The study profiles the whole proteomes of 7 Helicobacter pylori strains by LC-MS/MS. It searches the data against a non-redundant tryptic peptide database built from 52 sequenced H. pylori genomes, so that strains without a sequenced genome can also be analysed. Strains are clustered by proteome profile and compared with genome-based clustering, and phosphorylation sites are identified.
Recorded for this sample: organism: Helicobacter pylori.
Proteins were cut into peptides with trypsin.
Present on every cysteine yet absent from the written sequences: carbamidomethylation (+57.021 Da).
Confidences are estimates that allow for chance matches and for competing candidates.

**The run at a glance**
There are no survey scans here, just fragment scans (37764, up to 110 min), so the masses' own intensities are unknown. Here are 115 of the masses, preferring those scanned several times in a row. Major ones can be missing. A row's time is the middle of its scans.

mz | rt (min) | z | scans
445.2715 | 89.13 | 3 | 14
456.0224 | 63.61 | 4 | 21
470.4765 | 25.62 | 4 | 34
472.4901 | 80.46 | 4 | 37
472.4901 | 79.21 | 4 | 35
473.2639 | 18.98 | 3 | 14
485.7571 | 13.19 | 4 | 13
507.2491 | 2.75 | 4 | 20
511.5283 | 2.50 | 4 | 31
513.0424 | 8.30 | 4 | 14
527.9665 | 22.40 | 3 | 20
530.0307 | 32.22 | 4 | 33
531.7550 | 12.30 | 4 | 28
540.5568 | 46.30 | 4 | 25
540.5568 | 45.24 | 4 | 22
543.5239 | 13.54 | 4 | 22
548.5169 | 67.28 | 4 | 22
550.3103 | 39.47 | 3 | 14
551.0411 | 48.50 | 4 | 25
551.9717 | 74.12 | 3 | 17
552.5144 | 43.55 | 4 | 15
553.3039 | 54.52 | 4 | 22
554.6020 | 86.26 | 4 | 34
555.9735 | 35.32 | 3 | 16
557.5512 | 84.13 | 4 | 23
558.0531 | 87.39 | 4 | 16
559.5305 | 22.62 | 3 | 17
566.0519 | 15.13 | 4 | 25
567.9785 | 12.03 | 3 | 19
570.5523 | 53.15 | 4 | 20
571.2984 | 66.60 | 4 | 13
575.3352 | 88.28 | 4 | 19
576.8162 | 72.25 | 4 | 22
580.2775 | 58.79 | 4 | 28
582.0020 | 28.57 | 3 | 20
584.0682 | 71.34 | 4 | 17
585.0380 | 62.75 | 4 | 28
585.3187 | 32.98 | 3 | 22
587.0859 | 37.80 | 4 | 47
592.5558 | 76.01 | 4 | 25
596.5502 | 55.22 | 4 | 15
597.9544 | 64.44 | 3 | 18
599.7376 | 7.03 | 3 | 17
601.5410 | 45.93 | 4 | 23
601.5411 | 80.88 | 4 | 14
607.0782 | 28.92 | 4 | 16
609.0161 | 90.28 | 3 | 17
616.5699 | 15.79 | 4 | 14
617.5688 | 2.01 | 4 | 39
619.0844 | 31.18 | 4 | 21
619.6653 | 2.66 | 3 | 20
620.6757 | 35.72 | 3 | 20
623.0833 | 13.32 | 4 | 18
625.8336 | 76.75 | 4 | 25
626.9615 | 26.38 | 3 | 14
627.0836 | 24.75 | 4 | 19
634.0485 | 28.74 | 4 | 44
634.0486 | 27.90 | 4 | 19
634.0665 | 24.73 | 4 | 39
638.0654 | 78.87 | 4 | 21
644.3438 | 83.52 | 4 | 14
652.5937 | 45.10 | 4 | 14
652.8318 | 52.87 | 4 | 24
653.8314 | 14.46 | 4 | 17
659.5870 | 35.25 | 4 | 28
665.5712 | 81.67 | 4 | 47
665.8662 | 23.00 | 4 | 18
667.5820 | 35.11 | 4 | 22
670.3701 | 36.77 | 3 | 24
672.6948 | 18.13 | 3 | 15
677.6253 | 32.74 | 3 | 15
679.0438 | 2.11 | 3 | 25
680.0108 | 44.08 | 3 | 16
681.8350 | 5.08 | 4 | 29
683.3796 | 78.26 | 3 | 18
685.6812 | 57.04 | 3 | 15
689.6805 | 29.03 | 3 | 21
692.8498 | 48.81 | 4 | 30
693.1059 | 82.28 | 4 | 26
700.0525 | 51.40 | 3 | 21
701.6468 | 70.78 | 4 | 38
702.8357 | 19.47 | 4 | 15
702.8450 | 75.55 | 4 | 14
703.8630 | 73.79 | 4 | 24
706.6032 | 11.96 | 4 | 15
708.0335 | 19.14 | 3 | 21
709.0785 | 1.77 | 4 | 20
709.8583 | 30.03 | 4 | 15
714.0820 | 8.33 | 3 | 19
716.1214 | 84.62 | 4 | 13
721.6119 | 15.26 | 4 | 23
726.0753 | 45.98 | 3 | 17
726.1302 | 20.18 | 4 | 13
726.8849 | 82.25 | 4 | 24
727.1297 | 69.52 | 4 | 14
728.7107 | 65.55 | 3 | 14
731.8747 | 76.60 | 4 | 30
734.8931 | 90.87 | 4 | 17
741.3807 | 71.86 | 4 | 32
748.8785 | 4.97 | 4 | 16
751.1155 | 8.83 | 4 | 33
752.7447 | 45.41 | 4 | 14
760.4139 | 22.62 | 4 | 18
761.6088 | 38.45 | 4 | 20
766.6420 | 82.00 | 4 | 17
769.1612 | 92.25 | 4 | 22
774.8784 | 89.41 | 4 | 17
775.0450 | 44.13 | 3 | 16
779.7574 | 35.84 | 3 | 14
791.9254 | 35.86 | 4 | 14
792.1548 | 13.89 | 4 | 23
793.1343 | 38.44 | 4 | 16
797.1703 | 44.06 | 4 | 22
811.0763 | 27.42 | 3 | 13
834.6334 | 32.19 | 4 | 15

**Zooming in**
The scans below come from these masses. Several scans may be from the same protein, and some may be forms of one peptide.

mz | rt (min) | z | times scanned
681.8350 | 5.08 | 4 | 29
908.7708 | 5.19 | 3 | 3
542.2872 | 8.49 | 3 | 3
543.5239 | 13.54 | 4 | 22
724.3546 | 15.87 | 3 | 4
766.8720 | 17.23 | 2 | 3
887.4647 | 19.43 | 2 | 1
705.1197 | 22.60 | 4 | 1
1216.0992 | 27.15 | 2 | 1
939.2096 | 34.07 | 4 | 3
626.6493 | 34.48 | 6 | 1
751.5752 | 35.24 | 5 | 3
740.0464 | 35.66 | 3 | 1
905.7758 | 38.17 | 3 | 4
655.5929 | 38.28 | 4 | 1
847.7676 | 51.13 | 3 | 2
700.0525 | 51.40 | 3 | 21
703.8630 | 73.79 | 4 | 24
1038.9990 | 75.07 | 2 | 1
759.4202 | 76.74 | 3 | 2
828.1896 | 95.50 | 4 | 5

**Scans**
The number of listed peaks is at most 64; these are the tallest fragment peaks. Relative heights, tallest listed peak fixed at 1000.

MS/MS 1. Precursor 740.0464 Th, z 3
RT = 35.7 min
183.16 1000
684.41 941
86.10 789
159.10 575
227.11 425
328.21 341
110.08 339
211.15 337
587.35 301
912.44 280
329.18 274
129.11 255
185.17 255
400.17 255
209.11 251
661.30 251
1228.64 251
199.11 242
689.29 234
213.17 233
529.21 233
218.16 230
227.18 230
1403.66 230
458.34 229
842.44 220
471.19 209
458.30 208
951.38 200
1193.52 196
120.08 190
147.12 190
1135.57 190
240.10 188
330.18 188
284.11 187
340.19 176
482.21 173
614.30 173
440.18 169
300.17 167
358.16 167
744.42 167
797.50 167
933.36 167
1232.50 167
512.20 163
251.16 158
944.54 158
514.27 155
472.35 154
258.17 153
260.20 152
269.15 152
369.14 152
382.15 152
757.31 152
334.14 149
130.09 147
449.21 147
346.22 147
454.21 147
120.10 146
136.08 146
Peptide matches:
* IAPLFGFEAHFDEIWVQAK, 60%
From: Carbon-nitrogen hydrolase family protein (HG562_07355, A0AAE7TRI7), if the peptide is right
Annotation: 1135.57 is y9 | 912.44 is y15^2+ | 329.18 is y3-17

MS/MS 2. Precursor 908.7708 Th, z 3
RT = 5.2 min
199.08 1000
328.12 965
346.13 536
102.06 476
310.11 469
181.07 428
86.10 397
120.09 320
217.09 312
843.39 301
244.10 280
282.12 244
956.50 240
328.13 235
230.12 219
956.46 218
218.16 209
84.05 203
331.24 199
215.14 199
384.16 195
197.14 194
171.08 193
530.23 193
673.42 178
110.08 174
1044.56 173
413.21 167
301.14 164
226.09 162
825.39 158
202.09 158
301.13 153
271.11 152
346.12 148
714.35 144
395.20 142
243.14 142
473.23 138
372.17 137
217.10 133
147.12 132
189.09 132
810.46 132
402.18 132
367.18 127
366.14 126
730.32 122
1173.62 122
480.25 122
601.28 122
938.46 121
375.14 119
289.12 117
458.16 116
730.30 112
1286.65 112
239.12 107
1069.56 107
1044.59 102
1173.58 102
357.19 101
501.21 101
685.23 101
Peptide matches:
* ESEIFGSNSMNELLEAYHTQILAK, 60%
From: Iron-sulfur cluster carrier protein (HGK51_01075, A0ABD7CBP1), if the peptide is right
Annotation: 331.24 is y3 | 673.42 is y6 | 1044.59 is y9 | 1173.62 is y10 | 328.12 is b3-18

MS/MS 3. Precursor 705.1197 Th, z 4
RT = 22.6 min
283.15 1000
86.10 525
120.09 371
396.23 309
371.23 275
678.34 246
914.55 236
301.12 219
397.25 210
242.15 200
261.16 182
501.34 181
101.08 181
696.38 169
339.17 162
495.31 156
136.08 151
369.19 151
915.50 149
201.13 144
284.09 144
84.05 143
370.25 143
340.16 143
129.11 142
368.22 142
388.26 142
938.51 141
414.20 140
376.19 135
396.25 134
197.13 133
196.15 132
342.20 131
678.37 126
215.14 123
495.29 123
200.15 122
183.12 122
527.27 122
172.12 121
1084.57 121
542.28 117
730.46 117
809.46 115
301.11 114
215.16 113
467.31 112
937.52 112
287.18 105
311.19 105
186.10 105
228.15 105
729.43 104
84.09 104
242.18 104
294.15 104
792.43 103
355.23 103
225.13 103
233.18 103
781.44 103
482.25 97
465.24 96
Peptide matches: no peptide assigned

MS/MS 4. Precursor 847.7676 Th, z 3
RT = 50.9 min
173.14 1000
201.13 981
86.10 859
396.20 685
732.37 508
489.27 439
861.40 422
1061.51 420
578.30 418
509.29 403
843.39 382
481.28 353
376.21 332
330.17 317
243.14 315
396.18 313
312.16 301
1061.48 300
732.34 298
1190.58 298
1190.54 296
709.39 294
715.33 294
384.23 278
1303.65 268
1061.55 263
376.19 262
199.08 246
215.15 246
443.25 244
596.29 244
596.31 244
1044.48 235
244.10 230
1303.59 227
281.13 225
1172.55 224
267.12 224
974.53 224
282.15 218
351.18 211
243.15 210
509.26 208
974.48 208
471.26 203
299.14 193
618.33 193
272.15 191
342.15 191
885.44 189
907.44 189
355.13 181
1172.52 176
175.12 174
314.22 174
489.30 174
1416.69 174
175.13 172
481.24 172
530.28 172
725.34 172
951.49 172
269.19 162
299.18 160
Peptide matches:
* SLLESPPSNISLLESLENEISNR, 99%
From: Isoprenyl transferase (uppS, A0AAD1DAH4)
Annotation: 175.12 is y1 | 376.19 is y3 | 489.27 is y4 | 618.33 is y5 | 732.37 is y6 | 861.40 is y7 | 974.48 is y8 | 1061.51 is y9 | 1190.58 is y10 | 1303.65 is y11 | 443.25 is b4 | 530.28 is b5 | 471.26 is y4-18 | 715.33 is y6-17 | 843.39 is y7-18 | 1044.48 is y9-17 | 1172.55 is y10-18 | 907.44 is b9-18

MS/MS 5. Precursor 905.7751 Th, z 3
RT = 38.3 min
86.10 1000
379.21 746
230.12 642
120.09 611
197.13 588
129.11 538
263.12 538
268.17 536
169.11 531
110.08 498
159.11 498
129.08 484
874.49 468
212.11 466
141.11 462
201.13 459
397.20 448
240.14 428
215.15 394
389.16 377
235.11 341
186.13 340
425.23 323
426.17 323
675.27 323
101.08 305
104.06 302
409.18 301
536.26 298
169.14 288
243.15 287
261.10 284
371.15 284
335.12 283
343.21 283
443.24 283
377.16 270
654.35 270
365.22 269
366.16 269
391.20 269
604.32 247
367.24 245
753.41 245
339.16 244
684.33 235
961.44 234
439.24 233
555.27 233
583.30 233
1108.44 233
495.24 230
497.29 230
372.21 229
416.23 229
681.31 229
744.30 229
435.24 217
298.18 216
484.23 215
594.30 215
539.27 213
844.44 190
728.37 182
Peptide matches: unidentified

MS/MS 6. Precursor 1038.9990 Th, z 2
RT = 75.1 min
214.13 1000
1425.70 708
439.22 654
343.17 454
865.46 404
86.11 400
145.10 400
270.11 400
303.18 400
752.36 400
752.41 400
Peptide matches:
* AAAFYQALDNFISQYAQR, 60%
From: Iron-regulated outer membrane protein FrpB (frpB_2, A0A7G1HNH9), if the peptide is right
Annotation: 303.18 is y2 | 752.36 is y6 | 865.46 is y7 | 1425.70 is y12 | 343.17 is b4-18

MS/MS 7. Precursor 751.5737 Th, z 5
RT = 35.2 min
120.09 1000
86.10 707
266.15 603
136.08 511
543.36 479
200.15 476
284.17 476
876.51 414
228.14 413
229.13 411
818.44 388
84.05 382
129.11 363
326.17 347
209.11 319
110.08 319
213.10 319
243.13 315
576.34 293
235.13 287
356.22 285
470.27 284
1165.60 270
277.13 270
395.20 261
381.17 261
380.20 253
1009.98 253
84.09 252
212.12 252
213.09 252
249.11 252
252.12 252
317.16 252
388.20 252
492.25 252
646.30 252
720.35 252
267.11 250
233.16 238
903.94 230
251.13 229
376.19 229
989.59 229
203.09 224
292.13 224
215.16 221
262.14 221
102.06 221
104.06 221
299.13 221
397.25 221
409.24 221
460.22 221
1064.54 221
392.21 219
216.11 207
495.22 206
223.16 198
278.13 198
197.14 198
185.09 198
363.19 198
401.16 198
Peptide matches:
* SKFEVVAHFINHAYYPDLVMAGEMFANEPSVIK, 50%
From: Nickel-dependent hydrogenase large subunit (HG562_03740, A0AAE7P6V7), if the peptide is right
Annotation: 543.36 is y5 | 492.25 is b4 | 903.94 is b15^2+ | 1009.98 is b17^2+

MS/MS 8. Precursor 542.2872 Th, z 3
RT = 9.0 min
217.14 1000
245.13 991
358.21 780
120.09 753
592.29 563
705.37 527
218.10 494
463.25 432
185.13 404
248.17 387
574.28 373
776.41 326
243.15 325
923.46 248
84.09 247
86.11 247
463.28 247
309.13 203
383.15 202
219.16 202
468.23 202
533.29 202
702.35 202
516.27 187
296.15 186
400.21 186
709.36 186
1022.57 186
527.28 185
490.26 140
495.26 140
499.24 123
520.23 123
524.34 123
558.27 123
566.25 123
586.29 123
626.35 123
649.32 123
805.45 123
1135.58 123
Peptide matches:
* NMPFIVFALESQTK, 90%
From: DNA polymerase I (polA, P56105)
Annotation: 463.25 is y4 | 592.29 is y5 | 705.37 is y6 | 776.41 is y7 | 702.35 is b6 | 574.28 is y5-18

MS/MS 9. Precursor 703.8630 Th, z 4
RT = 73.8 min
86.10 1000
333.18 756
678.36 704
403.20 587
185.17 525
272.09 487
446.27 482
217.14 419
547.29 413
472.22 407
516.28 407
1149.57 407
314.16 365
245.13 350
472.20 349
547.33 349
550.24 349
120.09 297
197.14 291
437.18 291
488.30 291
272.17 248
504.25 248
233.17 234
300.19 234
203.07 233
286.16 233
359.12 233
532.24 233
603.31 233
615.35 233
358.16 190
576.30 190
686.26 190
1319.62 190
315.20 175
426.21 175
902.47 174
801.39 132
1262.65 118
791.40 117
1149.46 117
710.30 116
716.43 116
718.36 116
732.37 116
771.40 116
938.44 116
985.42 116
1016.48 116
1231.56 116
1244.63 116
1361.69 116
Peptide matches:
* LVSSDFISSPFSAVIIDDQIMTIGEK, 45%
* LVSSDFISSPFSAIVIDDQIMTIGEK, 15%
More than one peptide fits the precursor and some of the fragments.
From: Glyceraldehyde-3-phosphate dehydrogenase (AA977_07140, A0A1A9HGG7), if the peptide is right
Annotation under the best match: 333.18 is y3 | 446.27 is y4 | 547.33 is y5 | 678.36 is y6 | 1149.57 is y10 | 1262.65 is y11 | 300.19 is b3 | 902.47 is y8-17 | 1244.63 is y11-18 | 359.12 is int(DDQ) | 403.20 is int(PFSA)

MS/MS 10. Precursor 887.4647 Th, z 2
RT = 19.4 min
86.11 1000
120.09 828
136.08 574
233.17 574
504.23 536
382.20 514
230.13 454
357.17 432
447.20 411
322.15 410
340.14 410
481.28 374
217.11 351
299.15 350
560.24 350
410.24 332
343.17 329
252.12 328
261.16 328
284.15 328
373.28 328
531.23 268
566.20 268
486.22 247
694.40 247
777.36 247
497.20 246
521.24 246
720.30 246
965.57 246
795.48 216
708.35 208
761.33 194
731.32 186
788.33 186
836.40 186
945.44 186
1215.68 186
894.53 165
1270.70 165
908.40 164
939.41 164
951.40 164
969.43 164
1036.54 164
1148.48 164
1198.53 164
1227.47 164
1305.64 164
Peptide matches:
* FLENFSAASITGYLLK, 90%
From: Putative transport protein HP_0567 (HP_0567, O25291) (or a close relative)
Annotation: 373.28 is y3 | 694.40 is y6 | 894.53 is y8 | 965.57 is y9 | 1270.70 is y12 | 261.16 is b2

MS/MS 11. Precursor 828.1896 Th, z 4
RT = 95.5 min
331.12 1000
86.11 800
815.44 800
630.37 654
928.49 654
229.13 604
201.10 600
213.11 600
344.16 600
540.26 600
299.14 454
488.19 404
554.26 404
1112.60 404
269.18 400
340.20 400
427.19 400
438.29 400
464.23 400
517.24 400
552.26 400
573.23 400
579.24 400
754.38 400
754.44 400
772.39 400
Peptide matches:
* SNEITQVISLIDDIAEQTNLLALNAAIEAAR, 60%
From: Hemolysin (F7218_05725, A0A1Q2RUL0), if the peptide is right
Annotation: 630.37 is y6 | 815.44 is y8 | 331.12 is b3 | 772.39 is b7 | 229.13 is y2-17 | 427.19 is b4-17 | 754.38 is b7-18 | 344.16 is int(QTN)

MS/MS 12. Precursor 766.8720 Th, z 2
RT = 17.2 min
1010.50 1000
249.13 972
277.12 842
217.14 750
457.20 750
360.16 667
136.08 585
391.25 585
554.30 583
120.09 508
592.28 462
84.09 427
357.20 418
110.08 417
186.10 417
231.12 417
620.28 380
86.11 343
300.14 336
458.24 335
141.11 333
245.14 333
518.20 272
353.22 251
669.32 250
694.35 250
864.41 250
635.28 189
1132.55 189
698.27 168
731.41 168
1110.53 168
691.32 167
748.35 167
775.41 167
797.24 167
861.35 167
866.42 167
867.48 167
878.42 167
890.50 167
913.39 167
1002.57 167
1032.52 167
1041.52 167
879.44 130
Peptide matches:
* EFVFPPFDYPFK, 90%
From: Glycosyltransferase family 25 protein (HGK51_03035, A0ABD7CCV5)
Annotation: 554.30 is y4 | 669.32 is y5 | 1010.50 is y8 | 277.12 is b2 | 249.13 is a2

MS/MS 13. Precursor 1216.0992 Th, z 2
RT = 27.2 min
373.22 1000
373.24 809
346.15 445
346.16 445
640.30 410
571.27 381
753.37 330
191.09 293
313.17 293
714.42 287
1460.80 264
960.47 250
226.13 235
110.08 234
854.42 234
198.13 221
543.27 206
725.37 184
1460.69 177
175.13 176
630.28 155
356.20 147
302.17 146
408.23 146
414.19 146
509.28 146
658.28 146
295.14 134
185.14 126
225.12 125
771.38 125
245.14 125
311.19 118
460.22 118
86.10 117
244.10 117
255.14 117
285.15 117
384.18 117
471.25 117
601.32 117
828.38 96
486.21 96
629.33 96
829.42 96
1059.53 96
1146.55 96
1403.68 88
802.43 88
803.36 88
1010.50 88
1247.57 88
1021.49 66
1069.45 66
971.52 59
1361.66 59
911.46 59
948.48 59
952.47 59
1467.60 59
Peptide matches:
* (pyro)-QPHPQSLTVGGVTSVMDILDPTR, 90%
From: Nickel-dependent hydrogenase large subunit (HG562_03740, A0AAE7P6V7)
Annotation: 373.22 is y3 | 601.32 is y5 | 714.42 is y6 | 960.47 is y8 | 1059.53 is y9 | 346.15 is b3 | 571.27 is b5 | 658.28 is b6 | 771.38 is b7 | 543.27 is b11^2+ | 753.37 is b7-18 | 854.42 is b8-18 | 1010.50 is b10-18 | 1021.49 is b20-17^2+ | 302.17 is int(SLT)

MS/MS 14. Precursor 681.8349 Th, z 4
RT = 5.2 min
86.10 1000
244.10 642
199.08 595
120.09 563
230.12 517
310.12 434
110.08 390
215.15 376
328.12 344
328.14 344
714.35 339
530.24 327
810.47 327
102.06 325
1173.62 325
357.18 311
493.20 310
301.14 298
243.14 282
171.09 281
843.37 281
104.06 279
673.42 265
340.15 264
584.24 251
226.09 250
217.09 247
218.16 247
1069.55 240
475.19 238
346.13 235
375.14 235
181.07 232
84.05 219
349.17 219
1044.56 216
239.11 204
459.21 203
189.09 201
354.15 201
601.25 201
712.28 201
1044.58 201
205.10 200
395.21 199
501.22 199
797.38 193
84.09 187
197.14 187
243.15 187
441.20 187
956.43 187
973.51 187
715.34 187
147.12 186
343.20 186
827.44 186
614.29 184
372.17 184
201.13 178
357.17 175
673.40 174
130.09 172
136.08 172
Peptide matches:
* ESEIFGSNSMNELLEAYHTQILAK, 90%
From: Iron-sulfur cluster carrier protein (HGK51_01075, A0ABD7CBP1)
Annotation: 673.42 is y6 | 810.47 is y7 | 1044.58 is y9 | 1173.62 is y10 | 217.09 is b2 | 346.13 is b3 | 459.21 is b4 | 328.12 is b3-18 | 441.20 is b4-18

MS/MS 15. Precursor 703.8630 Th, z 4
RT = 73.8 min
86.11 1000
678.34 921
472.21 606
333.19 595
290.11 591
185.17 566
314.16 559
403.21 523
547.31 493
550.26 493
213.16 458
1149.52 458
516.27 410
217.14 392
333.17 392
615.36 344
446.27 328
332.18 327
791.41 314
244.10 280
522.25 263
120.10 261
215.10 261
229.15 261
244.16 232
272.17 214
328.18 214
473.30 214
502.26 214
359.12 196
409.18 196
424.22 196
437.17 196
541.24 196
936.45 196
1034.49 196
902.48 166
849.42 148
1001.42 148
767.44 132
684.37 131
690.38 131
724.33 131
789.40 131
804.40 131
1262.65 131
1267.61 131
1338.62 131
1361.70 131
Peptide matches:
* LVSSDFISSPFSAVIIDDQIMTIGEK, 60%
* LVSSDFISSPFSAIVIDDQIMTIGEK, 30%
More than one peptide fits the precursor and some of the fragments.
From: Glyceraldehyde-3-phosphate dehydrogenase (AA977_07140, A0A1A9HGG7), if the peptide is right
Annotation under the best match: 333.17 is y3 | 547.31 is y5 | 678.34 is y6 | 791.41 is y7 | 1149.52 is y10 | 1262.65 is y11 | 213.16 is b2 | 502.26 is b5 | 849.42 is b8 | 936.45 is b9 | 1267.61 is b12 | 1338.62 is b13 | 902.48 is y8-17 | 185.17 is a2 | 359.12 is int(DDQ)

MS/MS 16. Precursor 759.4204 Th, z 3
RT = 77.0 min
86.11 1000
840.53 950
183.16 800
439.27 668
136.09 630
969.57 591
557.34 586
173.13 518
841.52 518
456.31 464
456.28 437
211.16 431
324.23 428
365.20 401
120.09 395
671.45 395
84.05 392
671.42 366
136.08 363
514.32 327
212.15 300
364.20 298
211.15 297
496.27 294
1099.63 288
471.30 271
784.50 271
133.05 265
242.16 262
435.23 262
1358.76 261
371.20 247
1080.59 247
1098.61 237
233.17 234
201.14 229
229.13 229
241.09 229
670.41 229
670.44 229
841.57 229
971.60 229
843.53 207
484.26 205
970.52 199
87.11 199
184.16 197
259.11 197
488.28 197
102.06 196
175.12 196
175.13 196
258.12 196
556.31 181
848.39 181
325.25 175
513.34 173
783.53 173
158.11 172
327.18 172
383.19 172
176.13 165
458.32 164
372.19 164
Peptide matches:
* SIYACPILFLQ(deam)EGILTPIAR, 65%
* SIYACPILFLQEGILTPIAR isolated at M+1, 20%
A deamidated peptide is hard to tell from a heavier isotope of the unmodified one.
From: CTP synthase (pyrG, Q9ZM99)
Annotation under the best match: 557.34 is y5 | 840.53 is y8 | 969.57 is y9 | 1098.61 is y10 | 1358.76 is y12 | 435.23 is b4 | 229.13 is y2-17 | 439.27 is y4-17

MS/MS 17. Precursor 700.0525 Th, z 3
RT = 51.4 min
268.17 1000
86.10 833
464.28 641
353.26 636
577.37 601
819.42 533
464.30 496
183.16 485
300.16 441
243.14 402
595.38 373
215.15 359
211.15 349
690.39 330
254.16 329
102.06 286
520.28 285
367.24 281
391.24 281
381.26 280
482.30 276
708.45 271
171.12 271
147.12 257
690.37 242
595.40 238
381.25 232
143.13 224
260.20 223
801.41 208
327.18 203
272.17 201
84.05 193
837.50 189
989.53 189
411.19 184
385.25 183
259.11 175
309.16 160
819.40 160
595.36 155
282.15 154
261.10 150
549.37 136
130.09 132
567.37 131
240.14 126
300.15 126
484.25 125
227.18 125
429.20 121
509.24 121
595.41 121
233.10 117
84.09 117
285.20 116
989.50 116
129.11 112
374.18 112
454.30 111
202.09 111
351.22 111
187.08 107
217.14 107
Peptide matches: no confident match

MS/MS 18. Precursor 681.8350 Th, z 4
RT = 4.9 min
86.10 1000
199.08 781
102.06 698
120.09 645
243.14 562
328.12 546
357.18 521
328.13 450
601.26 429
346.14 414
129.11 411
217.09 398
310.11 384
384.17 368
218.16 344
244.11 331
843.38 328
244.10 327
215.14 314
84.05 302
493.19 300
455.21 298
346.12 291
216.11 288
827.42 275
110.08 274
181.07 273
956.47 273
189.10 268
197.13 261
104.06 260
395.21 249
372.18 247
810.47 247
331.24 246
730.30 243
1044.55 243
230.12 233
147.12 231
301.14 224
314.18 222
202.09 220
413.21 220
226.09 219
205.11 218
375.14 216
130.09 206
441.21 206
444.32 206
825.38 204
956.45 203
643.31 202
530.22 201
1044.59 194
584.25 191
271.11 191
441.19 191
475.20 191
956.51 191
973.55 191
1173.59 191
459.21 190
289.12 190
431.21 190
The same precursor as scan 14 and at about the same time. Recurring here: scan 14's b4, y7 and y9.
Peptide matches:
* ESEIFGSNSMNELLEAYHTQILAK, 90%
From: Iron-sulfur cluster carrier protein (HGK51_01075, A0ABD7CBP1)
Annotation: 331.24 is y3 | 444.32 is y4 | 810.47 is y7 | 973.55 is y8 | 1044.59 is y9 | 346.12 is b3 | 459.21 is b4 | 956.51 is y8-17 | 328.12 is b3-18

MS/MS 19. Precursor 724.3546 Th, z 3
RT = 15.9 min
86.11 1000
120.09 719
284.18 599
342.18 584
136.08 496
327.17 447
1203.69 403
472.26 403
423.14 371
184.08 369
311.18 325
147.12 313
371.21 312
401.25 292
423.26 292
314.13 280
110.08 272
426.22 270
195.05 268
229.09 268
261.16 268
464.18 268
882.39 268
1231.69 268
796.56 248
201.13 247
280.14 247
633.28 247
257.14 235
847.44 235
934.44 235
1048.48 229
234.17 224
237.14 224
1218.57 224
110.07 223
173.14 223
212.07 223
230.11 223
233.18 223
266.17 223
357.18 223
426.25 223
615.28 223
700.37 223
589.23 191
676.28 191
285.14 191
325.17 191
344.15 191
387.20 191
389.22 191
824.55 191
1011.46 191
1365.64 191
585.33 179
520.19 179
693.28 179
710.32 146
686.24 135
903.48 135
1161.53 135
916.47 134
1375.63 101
Peptide matches:
* NNLYGMIFGLNSFDITSHK, 90%
From: Hemolysin (F7218_05725, A0A1Q2RUL0)
Annotation: 284.18 is y2 | 371.21 is y3 | 472.26 is y4 | 585.33 is y5 | 700.37 is y6 | 847.44 is y7 | 229.09 is b2 | 342.18 is b3 | 916.47 is y8-18 | 212.07 is b2-17 | 676.28 is b6-17 | 110.07 is imm H

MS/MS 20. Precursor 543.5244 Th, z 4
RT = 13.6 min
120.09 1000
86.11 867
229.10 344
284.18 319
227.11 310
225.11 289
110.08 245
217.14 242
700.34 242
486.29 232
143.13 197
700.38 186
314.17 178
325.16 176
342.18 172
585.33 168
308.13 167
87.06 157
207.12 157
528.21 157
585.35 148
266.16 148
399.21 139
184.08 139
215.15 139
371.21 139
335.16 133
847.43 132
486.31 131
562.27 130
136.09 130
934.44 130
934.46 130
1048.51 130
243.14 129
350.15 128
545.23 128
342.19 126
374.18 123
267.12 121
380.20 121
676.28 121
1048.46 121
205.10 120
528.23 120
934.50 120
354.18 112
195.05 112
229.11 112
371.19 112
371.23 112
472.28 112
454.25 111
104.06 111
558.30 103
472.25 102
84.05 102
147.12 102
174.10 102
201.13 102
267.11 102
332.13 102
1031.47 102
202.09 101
The same neutral mass as scan 19, in a different charge state, but 2 min earlier. The peaks in common include that scan's b3, y2, y3, y4, y5 and y7.
Peptide matches:
* NNLYGMIFGLNSFDITSHK, 99%
From: Hemolysin (F7218_05725, A0A1Q2RUL0)
Annotation: 284.18 is y2 | 371.21 is y3 | 472.25 is y4 | 585.33 is y5 | 847.43 is y7 | 934.46 is y8 | 1048.51 is y9 | 342.18 is b3 | 562.27 is b5 | 354.18 is y3-17 | 454.25 is y4-18 | 1031.47 is y9-17 | 545.23 is b5-17 | 676.28 is b6-17

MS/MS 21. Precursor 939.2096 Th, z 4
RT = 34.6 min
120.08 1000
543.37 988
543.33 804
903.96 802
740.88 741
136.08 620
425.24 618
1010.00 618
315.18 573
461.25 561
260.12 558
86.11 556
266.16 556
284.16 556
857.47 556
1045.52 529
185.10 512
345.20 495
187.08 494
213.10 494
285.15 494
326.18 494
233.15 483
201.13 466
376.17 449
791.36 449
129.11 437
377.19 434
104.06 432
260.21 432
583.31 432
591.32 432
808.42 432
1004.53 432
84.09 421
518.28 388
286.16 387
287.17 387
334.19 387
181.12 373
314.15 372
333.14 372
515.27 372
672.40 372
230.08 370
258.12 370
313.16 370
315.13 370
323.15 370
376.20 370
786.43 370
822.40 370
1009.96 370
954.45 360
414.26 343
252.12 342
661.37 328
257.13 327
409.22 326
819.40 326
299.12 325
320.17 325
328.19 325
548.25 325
Peptide matches:
* SKFEVVAHFINHAYYPDLVMAGEMFANEPSVIK, 90%
From: Nickel-dependent hydrogenase large subunit (HG562_03740, A0AAE7P6V7)
Annotation: 672.40 is y6 | 786.43 is y7 | 857.47 is y8 | 1004.53 is y9 | 591.32 is b5 | 740.88 is b13^2+ | 903.96 is b15^2+ | 1010.00 is b17^2+ | 345.20 is b3-18

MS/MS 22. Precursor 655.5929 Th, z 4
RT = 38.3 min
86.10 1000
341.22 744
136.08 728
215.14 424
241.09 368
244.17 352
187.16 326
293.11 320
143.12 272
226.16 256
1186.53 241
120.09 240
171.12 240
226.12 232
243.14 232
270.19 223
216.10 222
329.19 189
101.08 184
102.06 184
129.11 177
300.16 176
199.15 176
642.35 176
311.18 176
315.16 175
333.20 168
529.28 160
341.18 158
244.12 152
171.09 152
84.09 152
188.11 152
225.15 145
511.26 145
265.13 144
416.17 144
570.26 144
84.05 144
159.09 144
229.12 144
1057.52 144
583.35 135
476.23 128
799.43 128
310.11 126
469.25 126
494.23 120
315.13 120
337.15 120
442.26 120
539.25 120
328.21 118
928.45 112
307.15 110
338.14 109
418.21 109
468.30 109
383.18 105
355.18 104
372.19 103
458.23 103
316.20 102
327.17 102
Peptide matches:
* TLTSSGLYEIVVAVEEESENKPPK, 60%
From: Flagellar biosynthesis protein FlhF (flhF, A0A7K1NYZ6), if the peptide is right
Annotation: 341.22 is y3 | 583.35 is y5 | 799.43 is y7 | 1057.52 is y9 | 642.35 is b7-18

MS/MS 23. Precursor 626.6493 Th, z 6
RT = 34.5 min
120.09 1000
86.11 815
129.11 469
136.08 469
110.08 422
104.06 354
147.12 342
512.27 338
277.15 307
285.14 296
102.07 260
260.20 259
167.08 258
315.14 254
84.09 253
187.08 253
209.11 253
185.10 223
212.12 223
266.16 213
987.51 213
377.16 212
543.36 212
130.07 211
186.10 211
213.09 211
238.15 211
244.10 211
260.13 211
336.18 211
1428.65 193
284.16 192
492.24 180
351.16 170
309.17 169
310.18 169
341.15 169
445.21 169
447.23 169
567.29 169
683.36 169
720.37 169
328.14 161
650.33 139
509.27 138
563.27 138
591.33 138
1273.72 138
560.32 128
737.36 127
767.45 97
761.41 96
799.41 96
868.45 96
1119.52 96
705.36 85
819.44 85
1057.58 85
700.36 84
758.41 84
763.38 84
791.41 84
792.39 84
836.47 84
Peptide matches: not identified

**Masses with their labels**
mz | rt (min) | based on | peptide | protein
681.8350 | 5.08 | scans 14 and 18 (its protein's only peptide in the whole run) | ESEIFGSNSMNELLEAYHTQILAK | Iron-sulfur cluster carrier protein (A0ABD7CBP1) (rests on one peptide)
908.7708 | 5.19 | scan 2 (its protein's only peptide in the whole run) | ESEIFGSNSMNELLEAYHTQILAK (uncertain) | Iron-sulfur cluster carrier protein (A0ABD7CBP1), if the peptide is right (rests on one peptide)
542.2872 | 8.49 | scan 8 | NMPFIVFALESQTK | polA
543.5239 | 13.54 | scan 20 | NNLYGMIFGLNSFDITSHK | Hemolysin (A0A1Q2RUL0)
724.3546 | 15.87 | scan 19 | NNLYGMIFGLNSFDITSHK | Hemolysin (A0A1Q2RUL0)
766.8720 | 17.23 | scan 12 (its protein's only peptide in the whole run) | EFVFPPFDYPFK | Glycosyltransferase family 25 protein (A0ABD7CCV5) (rests on one peptide)
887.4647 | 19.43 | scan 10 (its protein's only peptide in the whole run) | FLENFSAASITGYLLK | HP_0567 (or a close relative) (rests on one peptide)
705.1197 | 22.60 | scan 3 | not assigned | -
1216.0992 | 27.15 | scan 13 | (pyro)-QPHPQSLTVGGVTSVMDILDPTR | Nickel-dependent hydrogenase large subunit (A0AAE7P6V7)
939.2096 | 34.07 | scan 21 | SKFEVVAHFINHAYYPDLVMAGEMFANEPSVIK | Nickel-dependent hydrogenase large subunit (A0AAE7P6V7)
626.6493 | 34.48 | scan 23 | not assigned | -
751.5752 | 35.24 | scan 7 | SKFEVVAHFINHAYYPDLVMAGEMFANEPSVIK (only a guess) | Nickel-dependent hydrogenase large subunit (A0AAE7P6V7), if the peptide is right
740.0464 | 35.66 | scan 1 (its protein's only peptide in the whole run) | IAPLFGFEAHFDEIWVQAK (uncertain) | Carbon-nitrogen hydrolase family protein (A0AAE7TRI7), if the peptide is right (rests on one peptide)
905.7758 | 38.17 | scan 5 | not assigned | -
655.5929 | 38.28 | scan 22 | TLTSSGLYEIVVAVEEESENKPPK (uncertain) | flhF, if the peptide is right
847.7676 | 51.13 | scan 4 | SLLESPPSNISLLESLENEISNR | uppS
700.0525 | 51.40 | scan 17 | not assigned | -
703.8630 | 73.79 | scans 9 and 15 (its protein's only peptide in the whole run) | LVSSDFISSPFSAVIIDDQIMTIGEK (uncertain) | Glyceraldehyde-3-phosphate dehydrogenase (A0A1A9HGG7), if the peptide is right (rests on one peptide)
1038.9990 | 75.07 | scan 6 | AAAFYQALDNFISQYAQR (uncertain) | Iron-regulated outer membrane protein FrpB (A0A7G1HNH9), if the peptide is right
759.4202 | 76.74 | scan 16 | SIYACPILFLQ(deam)EGILTPIAR (uncertain) | pyrG
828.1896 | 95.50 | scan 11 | SNEITQVISLIDDIAEQTNLLALNAAIEAAR (uncertain) | Hemolysin (A0A1Q2RUL0), if the peptide is right

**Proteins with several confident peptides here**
- Scans 13 and 21: 2 peptides of Nickel-dependent hydrogenase large subunit (HG562_03740, A0AAE7P6V7). These scans cover residues 214-236 and 242-274 of its 578 residues. Scan 7 may belong here too.